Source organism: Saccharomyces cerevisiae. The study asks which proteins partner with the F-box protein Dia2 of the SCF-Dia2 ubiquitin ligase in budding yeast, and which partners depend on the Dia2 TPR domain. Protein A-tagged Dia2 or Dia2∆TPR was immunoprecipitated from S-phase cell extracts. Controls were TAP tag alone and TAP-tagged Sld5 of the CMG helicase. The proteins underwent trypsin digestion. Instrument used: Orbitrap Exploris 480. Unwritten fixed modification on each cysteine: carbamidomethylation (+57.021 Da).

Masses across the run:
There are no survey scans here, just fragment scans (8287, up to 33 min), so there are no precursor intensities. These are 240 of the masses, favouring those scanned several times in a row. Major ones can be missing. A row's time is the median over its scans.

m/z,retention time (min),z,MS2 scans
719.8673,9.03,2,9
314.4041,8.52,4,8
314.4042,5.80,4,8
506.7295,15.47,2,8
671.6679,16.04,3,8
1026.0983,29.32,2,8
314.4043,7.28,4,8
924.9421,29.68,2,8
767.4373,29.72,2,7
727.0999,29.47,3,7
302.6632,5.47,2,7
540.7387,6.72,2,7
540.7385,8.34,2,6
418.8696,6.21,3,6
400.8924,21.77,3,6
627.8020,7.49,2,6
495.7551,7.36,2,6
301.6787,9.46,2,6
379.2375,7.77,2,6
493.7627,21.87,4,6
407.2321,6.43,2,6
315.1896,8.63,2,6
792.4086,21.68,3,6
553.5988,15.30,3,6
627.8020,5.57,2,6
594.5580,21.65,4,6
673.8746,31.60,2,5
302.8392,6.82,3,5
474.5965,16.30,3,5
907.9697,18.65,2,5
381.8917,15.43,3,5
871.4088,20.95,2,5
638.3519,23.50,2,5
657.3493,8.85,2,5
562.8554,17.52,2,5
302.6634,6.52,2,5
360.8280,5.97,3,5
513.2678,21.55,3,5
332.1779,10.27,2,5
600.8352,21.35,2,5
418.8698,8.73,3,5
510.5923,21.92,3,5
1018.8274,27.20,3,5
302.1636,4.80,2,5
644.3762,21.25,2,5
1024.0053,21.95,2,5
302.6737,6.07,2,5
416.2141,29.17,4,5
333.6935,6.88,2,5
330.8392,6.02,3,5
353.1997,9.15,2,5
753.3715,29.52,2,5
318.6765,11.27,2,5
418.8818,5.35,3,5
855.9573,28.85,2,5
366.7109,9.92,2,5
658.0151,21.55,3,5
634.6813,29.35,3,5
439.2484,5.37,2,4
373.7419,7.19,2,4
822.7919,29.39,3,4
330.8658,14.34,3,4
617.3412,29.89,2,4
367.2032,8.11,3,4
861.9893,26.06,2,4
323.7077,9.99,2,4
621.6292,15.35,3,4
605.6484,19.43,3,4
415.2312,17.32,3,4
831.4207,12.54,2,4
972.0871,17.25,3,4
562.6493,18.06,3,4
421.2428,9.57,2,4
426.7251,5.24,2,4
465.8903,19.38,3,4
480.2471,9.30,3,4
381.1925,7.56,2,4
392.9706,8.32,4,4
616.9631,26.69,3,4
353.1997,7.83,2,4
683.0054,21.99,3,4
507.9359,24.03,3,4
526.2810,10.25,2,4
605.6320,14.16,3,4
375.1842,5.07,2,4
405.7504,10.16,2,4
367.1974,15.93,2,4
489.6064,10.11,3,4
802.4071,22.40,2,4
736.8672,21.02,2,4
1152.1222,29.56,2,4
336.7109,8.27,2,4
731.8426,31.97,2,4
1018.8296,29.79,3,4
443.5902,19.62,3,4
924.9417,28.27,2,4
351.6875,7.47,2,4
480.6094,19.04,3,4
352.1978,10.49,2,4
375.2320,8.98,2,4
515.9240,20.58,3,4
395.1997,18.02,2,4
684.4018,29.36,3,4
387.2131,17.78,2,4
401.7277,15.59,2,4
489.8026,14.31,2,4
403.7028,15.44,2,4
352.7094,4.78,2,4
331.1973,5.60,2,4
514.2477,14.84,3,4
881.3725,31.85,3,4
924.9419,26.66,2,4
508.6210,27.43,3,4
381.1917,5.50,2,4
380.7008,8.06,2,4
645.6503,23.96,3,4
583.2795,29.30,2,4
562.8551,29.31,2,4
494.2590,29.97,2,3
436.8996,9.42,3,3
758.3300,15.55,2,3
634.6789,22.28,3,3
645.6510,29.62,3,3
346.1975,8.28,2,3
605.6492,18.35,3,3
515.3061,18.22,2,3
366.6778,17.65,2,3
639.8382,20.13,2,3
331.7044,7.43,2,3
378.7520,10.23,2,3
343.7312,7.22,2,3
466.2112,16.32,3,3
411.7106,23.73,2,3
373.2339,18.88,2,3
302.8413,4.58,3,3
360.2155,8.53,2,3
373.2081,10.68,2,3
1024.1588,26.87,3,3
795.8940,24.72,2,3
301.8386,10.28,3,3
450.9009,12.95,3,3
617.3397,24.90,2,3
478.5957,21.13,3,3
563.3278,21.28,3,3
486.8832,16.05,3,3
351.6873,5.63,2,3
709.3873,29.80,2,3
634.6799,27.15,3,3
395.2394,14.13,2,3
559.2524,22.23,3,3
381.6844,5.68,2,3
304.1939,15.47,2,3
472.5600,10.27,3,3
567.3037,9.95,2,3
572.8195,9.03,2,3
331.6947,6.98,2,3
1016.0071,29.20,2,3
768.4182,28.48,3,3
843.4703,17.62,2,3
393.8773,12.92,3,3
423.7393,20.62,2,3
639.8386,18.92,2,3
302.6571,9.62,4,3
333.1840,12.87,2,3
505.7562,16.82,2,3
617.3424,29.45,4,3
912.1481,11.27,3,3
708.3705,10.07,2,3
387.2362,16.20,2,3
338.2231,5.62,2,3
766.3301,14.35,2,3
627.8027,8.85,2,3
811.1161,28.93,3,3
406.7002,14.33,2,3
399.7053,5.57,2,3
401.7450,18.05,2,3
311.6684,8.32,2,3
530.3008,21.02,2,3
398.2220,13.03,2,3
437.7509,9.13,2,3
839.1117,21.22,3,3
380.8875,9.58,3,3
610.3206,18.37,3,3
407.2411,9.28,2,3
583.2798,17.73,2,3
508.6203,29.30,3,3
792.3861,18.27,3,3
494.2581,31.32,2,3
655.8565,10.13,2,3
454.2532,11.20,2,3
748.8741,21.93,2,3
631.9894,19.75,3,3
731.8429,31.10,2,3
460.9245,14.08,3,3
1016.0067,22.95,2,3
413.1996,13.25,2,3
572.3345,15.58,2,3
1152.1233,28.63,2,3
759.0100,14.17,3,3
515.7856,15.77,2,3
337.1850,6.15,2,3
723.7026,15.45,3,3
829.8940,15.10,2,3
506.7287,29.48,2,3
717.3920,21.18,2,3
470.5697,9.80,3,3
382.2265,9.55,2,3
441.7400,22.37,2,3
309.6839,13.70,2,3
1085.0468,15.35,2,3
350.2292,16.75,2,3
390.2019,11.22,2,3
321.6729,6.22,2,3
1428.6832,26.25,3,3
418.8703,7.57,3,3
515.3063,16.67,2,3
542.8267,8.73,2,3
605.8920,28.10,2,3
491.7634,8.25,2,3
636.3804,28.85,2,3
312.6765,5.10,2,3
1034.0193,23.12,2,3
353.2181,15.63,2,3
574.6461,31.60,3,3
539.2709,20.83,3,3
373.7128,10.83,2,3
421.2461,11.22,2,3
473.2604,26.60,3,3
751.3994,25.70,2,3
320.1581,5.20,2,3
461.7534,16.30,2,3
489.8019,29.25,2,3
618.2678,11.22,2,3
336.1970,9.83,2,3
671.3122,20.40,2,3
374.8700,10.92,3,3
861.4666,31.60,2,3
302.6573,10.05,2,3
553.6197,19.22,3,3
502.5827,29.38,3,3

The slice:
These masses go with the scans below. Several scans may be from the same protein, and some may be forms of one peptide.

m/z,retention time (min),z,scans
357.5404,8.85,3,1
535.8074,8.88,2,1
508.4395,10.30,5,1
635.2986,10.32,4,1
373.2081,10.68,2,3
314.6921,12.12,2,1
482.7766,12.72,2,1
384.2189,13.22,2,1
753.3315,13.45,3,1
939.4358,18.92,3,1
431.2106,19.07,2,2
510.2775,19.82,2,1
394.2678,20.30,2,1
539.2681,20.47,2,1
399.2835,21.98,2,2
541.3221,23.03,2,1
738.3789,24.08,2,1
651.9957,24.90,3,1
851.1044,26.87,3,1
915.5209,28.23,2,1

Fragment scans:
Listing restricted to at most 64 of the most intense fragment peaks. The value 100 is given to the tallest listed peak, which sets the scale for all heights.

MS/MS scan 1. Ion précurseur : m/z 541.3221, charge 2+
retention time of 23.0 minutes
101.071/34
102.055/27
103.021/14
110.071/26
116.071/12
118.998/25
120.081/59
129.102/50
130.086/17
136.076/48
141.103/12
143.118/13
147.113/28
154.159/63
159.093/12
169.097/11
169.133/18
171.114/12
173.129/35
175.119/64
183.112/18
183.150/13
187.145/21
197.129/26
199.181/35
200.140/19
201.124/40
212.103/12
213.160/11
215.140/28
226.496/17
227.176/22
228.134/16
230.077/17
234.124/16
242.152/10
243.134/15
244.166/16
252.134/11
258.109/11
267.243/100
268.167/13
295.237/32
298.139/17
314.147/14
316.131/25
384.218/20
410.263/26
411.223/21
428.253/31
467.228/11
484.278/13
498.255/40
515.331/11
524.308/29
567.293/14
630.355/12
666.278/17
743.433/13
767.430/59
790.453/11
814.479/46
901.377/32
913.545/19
Peptide: APVALDNILR
Assignment confidence: 0.90
From: Transcriptional regulatory protein EDS1 (EDS1, P38073)
Ion assignments: 141.103: a2+, 169.097: b2+, 175.119: y1+, 268.167: b3+, 515.331: y4+, 630.355: y5+, 743.433: y6+, 814.479: y7+, 913.545: y8+

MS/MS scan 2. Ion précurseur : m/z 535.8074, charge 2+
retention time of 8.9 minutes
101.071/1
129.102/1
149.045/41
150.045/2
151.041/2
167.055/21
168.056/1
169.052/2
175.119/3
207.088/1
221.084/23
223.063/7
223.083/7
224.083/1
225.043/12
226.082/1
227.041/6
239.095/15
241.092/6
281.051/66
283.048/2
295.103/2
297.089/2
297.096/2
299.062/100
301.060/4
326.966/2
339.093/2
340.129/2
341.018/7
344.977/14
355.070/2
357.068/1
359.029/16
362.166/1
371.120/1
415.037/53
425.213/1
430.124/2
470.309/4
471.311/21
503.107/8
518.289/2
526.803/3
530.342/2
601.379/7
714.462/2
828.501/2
Peptide: QNNIAVQKR
Assignment confidence: 0.90
From: Eukaryotic translation initiation factor 3 subunit C (NIP1, P32497)
Ion assignments: 101.071: a1+, 175.119: y1+, 226.082: b2-NH3+, 340.129: b3-NH3+, 526.803: precursor-H2O++, 530.342: y4+, 601.379: y5+, 714.462: y6+, 828.501: y7+

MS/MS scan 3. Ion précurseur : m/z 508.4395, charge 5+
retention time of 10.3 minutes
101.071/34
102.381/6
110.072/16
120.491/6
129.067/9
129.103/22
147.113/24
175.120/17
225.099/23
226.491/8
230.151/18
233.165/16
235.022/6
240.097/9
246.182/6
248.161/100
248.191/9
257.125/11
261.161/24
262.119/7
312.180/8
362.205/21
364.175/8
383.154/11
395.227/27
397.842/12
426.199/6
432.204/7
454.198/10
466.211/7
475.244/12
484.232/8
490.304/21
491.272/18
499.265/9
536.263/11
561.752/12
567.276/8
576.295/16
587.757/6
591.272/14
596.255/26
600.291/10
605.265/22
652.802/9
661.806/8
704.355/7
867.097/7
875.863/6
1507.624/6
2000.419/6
Peptide: SHSHSHPHSQSLQQQQQTYHR
Assignment confidence: 0.99
From: mRNA-binding protein PUF3 (PUF3, Q07807)
Ion assignments: 101.071: imm Q, 110.072: imm H, 175.120: y1+, 225.099: b2+, 312.180: y2+, 454.198: b8++, 475.244: y3+, 484.232: b13+++, 536.263: y8-NH3++, 561.752: b10++, 576.295: y4+, 596.255: b11-H2O++, 600.291: y9-NH3++, 605.265: b11++, 652.802: b12-H2O++, 661.806: b12++, 704.355: y5+

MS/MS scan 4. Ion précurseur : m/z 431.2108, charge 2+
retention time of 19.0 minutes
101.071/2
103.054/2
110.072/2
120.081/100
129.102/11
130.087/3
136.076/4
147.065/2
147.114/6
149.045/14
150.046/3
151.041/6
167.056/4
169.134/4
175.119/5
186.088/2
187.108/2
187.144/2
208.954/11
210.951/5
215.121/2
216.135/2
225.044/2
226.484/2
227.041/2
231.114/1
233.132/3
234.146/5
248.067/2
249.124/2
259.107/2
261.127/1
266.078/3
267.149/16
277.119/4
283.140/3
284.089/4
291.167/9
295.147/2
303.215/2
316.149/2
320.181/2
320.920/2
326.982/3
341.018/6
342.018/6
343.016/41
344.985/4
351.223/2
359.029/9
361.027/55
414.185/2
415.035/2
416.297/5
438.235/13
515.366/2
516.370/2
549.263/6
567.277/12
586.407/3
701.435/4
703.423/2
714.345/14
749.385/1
Peptide: FFEFGSK
Assignment confidence: 0.99
From: mRNA-binding protein PUF3 (PUF3, Q07807)
Ion assignments: 120.081: imm F, 129.102: y1-H2O+, 130.087: y1-NH3+, 147.114: y1+, 216.135: y2-H2O+, 234.146: y2+, 249.124: int FE-CO, 259.107: int FE-H2O, 267.149: a2+, 277.119: int FE, 291.167: y3+, 295.147: b2+, 438.235: y4+, 549.263: y5-H2O+, 567.277: y5+, 714.345: y6+

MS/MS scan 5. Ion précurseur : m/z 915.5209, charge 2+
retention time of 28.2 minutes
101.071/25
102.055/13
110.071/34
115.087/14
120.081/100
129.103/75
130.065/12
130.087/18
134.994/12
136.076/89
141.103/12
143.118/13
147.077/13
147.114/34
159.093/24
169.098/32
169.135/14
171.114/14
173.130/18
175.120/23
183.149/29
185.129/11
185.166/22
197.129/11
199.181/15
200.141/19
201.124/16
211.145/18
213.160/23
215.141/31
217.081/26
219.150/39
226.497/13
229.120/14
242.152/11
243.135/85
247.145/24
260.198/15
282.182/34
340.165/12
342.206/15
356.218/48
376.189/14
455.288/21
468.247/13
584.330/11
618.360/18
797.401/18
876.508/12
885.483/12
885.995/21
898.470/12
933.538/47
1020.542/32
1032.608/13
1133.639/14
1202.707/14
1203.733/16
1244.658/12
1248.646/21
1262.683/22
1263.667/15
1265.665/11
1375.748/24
Peptide: IELVLELSDSVLQMIK
Assignment confidence: 0.99
From: mRNA-binding protein PUF3 (PUF3, Q07807)
Ion assignments: 101.071: imm Q, 102.055: imm E, 129.103: y1-H2O+, 130.087: y1-NH3+, 147.114: y1+, 215.141: a2+, 243.135: b2+, 260.198: y2+, 342.206: int ELV, 356.218: b3+, 455.288: b4+, 1020.542: y9+, 1133.639: y10+, 1244.658: y11-H2O+, 1262.683: y11+, 1375.748: y12+

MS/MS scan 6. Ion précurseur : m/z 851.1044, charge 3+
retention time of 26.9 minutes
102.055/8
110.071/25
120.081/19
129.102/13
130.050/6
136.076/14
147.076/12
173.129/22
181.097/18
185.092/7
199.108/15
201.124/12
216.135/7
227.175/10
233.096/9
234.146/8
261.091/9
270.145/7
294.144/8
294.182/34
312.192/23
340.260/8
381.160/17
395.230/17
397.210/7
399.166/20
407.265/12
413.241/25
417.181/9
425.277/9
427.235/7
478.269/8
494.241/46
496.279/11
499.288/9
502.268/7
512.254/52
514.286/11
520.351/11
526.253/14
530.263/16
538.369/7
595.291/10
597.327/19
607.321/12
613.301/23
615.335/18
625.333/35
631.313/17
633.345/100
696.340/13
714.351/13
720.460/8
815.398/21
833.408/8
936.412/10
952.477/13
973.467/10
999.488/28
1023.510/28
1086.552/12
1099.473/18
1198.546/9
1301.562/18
Peptide: EMVDIKQEIIETVANNVVEYSK
Assignment confidence: 0.90
From: mRNA-binding protein PUF3 (PUF3, Q07807)
Ion assignments: 102.055: a1+, 129.102: y1-H2O+, 136.076: imm Y, 199.108: y3++, 216.135: y2-H2O+, 233.096: a2+, 234.146: y2+, 261.091: b2+, 397.210: y3+, 512.254: y9++, 526.253: y4+, 952.477: y8+, 973.467: b8+, 1023.510: y9+, 1086.552: b9+

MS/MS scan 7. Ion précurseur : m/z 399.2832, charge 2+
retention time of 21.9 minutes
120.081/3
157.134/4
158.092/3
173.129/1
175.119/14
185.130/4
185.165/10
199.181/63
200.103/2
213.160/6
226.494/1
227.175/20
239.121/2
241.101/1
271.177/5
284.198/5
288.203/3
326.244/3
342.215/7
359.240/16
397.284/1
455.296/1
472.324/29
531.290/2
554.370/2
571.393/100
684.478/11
Peptide: LIVIAIR
Assignment confidence: 0.95
From: mRNA-binding protein PUF3 (PUF3, Q07807)
Ion assignments: 157.134: int IA-CO, 158.092: y1-NH3+, 175.119: y1+, 185.130: int IA, 185.165: int IV-CO, 199.181: a2+, 213.160: int IV, 227.175: b2+, 271.177: y2-NH3+, 284.198: int VIA, 288.203: y2+, 326.244: b3+, 342.215: y3-NH3+, 359.240: y3+, 397.284: int IVIA, 455.296: y4-NH3+, 472.324: y4+, 554.370: y5-NH3+, 571.393: y5+, 684.478: y6+

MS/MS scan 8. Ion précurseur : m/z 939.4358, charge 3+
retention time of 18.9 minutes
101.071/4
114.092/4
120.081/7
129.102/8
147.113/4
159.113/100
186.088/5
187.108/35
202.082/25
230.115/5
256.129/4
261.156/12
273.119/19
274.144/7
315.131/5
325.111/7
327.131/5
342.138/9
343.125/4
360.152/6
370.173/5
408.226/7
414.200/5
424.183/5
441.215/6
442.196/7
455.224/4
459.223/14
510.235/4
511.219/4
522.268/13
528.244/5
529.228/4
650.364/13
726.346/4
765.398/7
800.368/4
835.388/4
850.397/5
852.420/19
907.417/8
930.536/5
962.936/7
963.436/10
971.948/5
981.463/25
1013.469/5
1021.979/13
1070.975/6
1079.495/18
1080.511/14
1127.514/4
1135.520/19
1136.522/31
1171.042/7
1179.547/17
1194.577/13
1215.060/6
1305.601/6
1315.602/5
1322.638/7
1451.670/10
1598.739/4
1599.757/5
Peptide: SVSNASLDTQNTFEQNVESDKNFNK
Assignment confidence: 0.99
From: mRNA-binding protein PUF3 (PUF3, Q07807)
Ion assignments: 101.071: imm Q, 120.081: imm F, 129.102: y1-H2O+, 147.113: y1+, 159.113: a2+, 186.088: int NA, 187.108: b2+, 202.082: int SN, 230.115: int TQ, 256.129: b3-H2O+, 261.156: y2+, 273.119: int SNA, 274.144: b3+, 360.152: int SNAS, 370.173: b4-H2O+, 408.226: y3+, 441.215: b5-H2O+, 442.196: b5-NH3+, 459.223: b5+, 522.268: y4+, 528.244: b6-H2O+, 529.228: b6-NH3+, 650.364: y5+, 726.346: y12++, 765.398: y6+, 835.388: y7-NH3+, 850.397: y14++, 852.420: y7+, 907.417: y15++, 962.936: y16-NH3++, 963.436: y8-H2O+, 981.463: y8+, 1013.469: y17-NH3++, 1021.979: y17++, 1070.975: y18-NH3++, 1079.495: y18++, 1080.511: y9+, 1127.514: y19-NH3++, 1171.042: y20-NH3++, 1179.547: y20++, 1194.577: y10+, 1215.060: y21++, 1305.601: y11-NH3+, 1315.602: y23++, 1322.638: y11+, 1451.670: y12+, 1598.739: y13+

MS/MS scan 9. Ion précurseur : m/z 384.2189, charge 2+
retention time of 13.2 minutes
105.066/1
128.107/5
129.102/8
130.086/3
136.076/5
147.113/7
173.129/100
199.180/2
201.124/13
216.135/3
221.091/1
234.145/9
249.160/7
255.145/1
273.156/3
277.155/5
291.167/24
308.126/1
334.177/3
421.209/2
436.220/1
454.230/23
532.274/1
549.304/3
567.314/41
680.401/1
Peptide: SILYGSK
Assignment confidence: 0.99
From: mRNA-binding protein PUF3 (PUF3, Q07807)
Ion assignments: 129.102: y1-H2O+, 130.086: y1-NH3+, 136.076: imm Y, 147.113: y1+, 173.129: a2+, 201.124: b2+, 216.135: y2-H2O+, 221.091: int YG, 234.145: y2+, 249.160: int LY-CO, 273.156: y3-H2O+, 277.155: int LY, 291.167: y3+, 308.126: int YGS, 334.177: int LYG, 421.209: int LYGS, 436.220: y4-H2O+, 454.230: y4+, 549.304: y5-H2O+, 567.314: y5+, 680.401: y6+

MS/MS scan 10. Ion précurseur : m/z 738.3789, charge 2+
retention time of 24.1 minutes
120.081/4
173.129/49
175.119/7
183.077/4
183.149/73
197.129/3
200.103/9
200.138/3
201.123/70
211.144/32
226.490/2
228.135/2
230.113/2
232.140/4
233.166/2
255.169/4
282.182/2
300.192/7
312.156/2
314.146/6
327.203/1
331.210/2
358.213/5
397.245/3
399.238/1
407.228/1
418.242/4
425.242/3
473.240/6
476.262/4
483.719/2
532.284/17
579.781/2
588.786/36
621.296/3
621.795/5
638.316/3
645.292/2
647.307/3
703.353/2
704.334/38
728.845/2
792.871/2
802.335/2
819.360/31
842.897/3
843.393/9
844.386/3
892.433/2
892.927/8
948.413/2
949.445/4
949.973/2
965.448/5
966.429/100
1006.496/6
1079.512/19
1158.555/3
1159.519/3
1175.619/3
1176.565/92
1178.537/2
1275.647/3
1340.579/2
Peptide: no confident match

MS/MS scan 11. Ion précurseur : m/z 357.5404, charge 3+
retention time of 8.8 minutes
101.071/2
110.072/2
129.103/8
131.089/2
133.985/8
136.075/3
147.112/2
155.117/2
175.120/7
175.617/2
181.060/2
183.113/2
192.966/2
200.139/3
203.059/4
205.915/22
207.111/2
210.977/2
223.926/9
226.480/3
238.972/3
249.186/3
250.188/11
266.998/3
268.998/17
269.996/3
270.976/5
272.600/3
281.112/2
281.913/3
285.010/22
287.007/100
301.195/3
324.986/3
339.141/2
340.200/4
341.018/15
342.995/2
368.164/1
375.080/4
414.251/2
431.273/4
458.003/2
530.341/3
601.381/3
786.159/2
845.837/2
Same neutral mass as scan 2, at another charge and at about the same time. Shared peaks include scan 2's y1+, y4+ and y5+.
Peptide: QNNIAVQKR
Assignment confidence: 0.90
From: Eukaryotic translation initiation factor 3 subunit C (NIP1, P32497)
Ion assignments: 101.071: a1+, 175.120: y1+, 301.195: y5++, 339.141: b3-H2O+, 414.251: y3-NH3+, 431.273: y3+, 530.341: y4+, 601.381: y5+

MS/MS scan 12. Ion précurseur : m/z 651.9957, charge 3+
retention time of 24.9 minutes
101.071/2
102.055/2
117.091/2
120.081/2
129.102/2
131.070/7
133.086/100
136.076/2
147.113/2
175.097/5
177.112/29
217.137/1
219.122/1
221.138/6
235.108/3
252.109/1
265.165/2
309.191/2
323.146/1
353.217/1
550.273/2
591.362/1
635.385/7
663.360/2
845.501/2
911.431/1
Peptide: NHALNLEDDSPMILMIK
Assignment confidence: 0.90
From: mRNA-binding protein PUF3 (PUF3, Q07807)
Ion assignments: 102.055: imm E, 129.102: y1-H2O+, 147.113: y1+, 252.109: b2+, 323.146: b3+, 550.273: b5+, 663.360: b6+, 845.501: y7+

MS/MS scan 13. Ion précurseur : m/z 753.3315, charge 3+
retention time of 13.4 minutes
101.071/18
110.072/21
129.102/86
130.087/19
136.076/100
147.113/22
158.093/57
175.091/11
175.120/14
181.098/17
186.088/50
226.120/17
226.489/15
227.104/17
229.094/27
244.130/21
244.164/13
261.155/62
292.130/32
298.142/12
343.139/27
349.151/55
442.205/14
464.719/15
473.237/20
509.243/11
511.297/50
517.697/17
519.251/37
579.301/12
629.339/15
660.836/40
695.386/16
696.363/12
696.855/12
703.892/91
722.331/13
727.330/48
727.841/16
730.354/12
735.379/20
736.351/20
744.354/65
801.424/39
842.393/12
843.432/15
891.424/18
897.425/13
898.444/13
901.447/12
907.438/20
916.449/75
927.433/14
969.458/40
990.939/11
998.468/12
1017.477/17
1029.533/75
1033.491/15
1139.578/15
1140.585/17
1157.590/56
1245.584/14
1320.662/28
Peptide: unknown
A peptide near this m/z would explain some peaks: NAYQLDTARPDNK/2 at m/z 753.37, with 147.113: y1+, 186.088: b2+, 261.155: y2+, 349.151: b3+, 473.237: y4+, 629.339: y5+, 801.424: y7+, 916.449: y8+, 1029.533: y9+, 1157.590: y10+, 1245.584: b11+, 1320.662: y11+

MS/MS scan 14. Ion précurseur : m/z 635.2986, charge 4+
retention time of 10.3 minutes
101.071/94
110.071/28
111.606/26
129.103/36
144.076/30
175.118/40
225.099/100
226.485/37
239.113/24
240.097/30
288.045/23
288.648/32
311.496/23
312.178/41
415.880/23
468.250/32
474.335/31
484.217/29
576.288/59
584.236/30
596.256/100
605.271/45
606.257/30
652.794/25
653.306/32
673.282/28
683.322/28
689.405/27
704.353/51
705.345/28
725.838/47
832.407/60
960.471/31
Same neutral mass as scan 3, at another charge and at about the same time. Recurring here: scan 3's b2+, b11++, y1+, y2+, y4+ and y5+.
Peptide: SHSHSHPHSQSLQQQQQTYHR
Assignment confidence: 0.99
From: mRNA-binding protein PUF3 (PUF3, Q07807)
Ion assignments: 101.071: imm Q, 110.071: imm H, 175.118: y1+, 225.099: b2+, 288.648: y4++, 312.178: y2+, 484.217: b13+++, 576.288: y4+, 596.256: b11-H2O++, 605.271: b11++, 652.794: b12-H2O++, 673.282: b6+, 704.353: y5+, 725.838: b13++, 832.407: y6+, 960.471: y7+

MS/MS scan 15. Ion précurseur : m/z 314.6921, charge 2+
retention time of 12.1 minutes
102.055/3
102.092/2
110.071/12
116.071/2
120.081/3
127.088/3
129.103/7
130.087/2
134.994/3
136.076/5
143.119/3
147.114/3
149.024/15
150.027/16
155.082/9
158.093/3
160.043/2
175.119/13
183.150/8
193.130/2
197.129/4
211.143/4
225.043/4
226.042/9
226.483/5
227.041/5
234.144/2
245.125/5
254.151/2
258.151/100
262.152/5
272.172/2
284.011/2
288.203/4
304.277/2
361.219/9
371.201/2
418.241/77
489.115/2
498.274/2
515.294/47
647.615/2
Peptide: no peptide assigned

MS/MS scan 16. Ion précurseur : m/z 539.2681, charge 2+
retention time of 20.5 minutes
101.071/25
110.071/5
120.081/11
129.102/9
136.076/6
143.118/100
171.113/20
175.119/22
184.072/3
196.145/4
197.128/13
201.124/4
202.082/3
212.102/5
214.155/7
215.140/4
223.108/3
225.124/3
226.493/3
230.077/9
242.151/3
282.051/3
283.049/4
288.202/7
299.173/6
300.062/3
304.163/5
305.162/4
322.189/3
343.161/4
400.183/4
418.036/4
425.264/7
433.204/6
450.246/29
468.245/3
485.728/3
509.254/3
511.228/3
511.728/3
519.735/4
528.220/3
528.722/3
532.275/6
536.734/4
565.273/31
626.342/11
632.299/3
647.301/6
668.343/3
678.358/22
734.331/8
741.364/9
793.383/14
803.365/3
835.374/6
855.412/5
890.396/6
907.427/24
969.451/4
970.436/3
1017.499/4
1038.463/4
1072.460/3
Peptide: GLNDLDGAFR
Assignment confidence: 0.99
From: Mitochondrial COX1 translation regulator PET309 (PET309, P32522)
Ion assignments: 120.081: imm F, 143.118: a2+, 171.113: b2+, 175.119: y1+, 202.082: int ND-CO, 230.077: int ND, 305.162: y2-NH3+, 322.189: y2+, 343.161: int LND, 400.183: b4+, 450.246: y4+, 565.273: y5+, 678.358: y6+, 793.383: y7+, 890.396: y8-NH3+, 907.427: y8+
Likely co-fragmented peptide: KFASFSLTSDVEER/3 at m/z 539.27, with 304.163: y2+, 433.204: y3+, 532.275: y4+, 647.301: y5+, 668.343: b6+, 734.331: y6+, 835.374: y7+

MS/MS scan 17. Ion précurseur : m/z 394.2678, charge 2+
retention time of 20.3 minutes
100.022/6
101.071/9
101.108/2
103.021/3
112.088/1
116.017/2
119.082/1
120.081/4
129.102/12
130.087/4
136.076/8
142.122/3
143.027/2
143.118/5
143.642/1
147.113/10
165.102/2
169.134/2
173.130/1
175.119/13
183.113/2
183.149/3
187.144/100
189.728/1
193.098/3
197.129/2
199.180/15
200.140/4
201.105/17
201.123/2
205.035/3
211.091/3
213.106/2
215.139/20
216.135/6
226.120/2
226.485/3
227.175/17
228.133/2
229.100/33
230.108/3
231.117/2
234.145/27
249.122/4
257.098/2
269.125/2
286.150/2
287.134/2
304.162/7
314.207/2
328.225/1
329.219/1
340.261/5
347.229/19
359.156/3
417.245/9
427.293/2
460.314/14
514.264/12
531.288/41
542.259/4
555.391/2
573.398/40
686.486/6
Peptide: LTLLLSK
Assignment confidence: 0.75
Other contenders: something else [0.25]
From: GTPase-activating protein GYP7 (GYP7, P48365), if the peptide is right
Ion assignments: 101.108: imm K, 129.102: y1-H2O+, 130.087: y1-NH3+, 147.113: y1+, 173.130: int LS-CO, 183.113: int LS-H2O, 187.144: a2+, 197.129: b2-H2O+, 199.180: int LL-CO, 201.123: int LS, 215.139: b2+, 216.135: y2-H2O+, 227.175: int LL, 234.145: y2+, 314.207: int LLS, 328.225: b3+, 329.219: y3-H2O+, 340.261: int LLL, 347.229: y3+, 427.293: int LLLS, 460.314: y4+, 555.391: y5-H2O+, 573.398: y5+

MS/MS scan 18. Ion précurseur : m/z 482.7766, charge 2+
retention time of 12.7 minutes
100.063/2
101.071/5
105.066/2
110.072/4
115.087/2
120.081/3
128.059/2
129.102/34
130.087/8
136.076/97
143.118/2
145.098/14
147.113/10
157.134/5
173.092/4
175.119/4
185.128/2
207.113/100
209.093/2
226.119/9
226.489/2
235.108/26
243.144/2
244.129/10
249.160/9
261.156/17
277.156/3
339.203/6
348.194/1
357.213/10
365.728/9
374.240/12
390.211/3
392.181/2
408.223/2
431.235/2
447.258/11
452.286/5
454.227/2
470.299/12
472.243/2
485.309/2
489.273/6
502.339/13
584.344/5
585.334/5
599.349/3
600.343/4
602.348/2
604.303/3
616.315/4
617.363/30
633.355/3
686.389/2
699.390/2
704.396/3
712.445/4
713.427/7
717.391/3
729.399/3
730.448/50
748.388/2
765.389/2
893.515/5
Peptide: AYLDKLNK
Assignment confidence: 0.99
From: mRNA-binding protein PUF3 (PUF3, Q07807)
Ion assignments: 129.102: y1-H2O+, 130.087: y1-NH3+, 136.076: imm Y, 147.113: y1+, 207.113: a2+, 235.108: b2+, 243.144: y2-H2O+, 244.129: y2-NH3+, 249.160: int YL-CO, 261.156: y2+, 277.156: int YL, 348.194: b3+, 357.213: y3-NH3+, 365.728: y6++, 374.240: y3+, 392.181: int YLD, 447.258: y7++, 470.299: int LDKL, 485.309: y4-NH3+, 502.339: y4+, 599.349: y5-H2O+, 600.343: y5-NH3+, 617.363: y5+, 686.389: b6-H2O+, 704.396: b6+, 712.445: y6-H2O+, 713.427: y6-NH3+, 730.448: y6+, 893.515: y7+

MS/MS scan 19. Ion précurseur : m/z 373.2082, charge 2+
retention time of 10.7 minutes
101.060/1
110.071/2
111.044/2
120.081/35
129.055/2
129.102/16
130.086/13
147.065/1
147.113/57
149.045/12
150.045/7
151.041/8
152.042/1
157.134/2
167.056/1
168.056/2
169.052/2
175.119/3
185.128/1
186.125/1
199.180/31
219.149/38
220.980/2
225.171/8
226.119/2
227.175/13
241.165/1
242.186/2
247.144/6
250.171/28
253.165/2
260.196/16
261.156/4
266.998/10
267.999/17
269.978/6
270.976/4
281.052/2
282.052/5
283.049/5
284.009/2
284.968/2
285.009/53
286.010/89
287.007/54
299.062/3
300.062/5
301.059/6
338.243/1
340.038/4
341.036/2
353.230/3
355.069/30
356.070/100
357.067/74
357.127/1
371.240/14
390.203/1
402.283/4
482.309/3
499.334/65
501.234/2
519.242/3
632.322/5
Peptide: no reliable match

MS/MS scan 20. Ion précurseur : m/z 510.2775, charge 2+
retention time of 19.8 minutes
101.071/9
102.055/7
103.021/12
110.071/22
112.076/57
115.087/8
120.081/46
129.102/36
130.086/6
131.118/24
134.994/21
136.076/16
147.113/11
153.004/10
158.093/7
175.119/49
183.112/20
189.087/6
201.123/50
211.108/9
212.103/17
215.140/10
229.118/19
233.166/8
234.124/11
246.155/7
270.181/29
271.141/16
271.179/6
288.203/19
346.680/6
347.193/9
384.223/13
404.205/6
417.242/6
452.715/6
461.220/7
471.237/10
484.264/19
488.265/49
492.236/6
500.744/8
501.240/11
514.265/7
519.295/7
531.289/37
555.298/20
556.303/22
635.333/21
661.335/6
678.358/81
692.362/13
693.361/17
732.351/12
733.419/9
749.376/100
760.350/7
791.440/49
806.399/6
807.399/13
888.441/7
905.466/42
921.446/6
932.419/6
Peptide: EVIFNEIR
Assignment confidence: 0.99
From: mRNA-binding protein PUF3 (PUF3, Q07807)
Ion assignments: 102.055: a1+, 120.081: imm F, 158.093: y1-NH3+, 175.119: y1+, 201.123: a2+, 211.108: b2-H2O+, 229.118: b2+, 271.179: y2-NH3+, 288.203: y2+, 417.242: y3+, 514.265: y4-NH3+, 531.289: y4+, 661.335: y5-NH3+, 678.358: y5+, 732.351: b6+, 791.440: y6+

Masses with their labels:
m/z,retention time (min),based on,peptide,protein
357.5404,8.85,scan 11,QNNIAVQKR,NIP1
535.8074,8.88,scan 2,QNNIAVQKR,NIP1
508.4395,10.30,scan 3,SHSHSHPHSQSLQQQQQTYHR,PUF3
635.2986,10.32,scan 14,SHSHSHPHSQSLQQQQQTYHR,PUF3
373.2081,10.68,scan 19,unassigned,-
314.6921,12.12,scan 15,unassigned,-
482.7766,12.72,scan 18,AYLDKLNK,PUF3
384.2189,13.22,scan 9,SILYGSK,PUF3
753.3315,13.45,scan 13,unassigned,-
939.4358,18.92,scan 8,SVSNASLDTQNTFEQNVESDKNFNK,PUF3
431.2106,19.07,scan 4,FFEFGSK,PUF3
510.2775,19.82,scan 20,EVIFNEIR,PUF3
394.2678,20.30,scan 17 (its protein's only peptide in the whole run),LTLLLSK (uncertain),"GYP7, if the peptide is right (rests on one peptide)"
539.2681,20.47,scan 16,GLNDLDGAFR,PET309
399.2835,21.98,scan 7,LIVIAIR,PUF3
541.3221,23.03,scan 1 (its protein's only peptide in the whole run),APVALDNILR,EDS1 (rests on one peptide)
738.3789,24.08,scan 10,unassigned,-
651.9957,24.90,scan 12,NHALNLEDDSPMILMIK,PUF3
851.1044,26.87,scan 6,EMVDIKQEIIETVANNVVEYSK,PUF3
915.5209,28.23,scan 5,IELVLELSDSVLQMIK,PUF3

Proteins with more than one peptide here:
- Scans 3, 4, 5, 6, 7, 8, 9, 12, 14, 18 and 20: 10 peptides of mRNA-binding protein PUF3 (PUF3, Q07807). These scans cover residues 205-229, 494-514, 569-576, 595-601, 641-656, 749-770, 781-787, 803-819 and 841-855 of its 879 residues.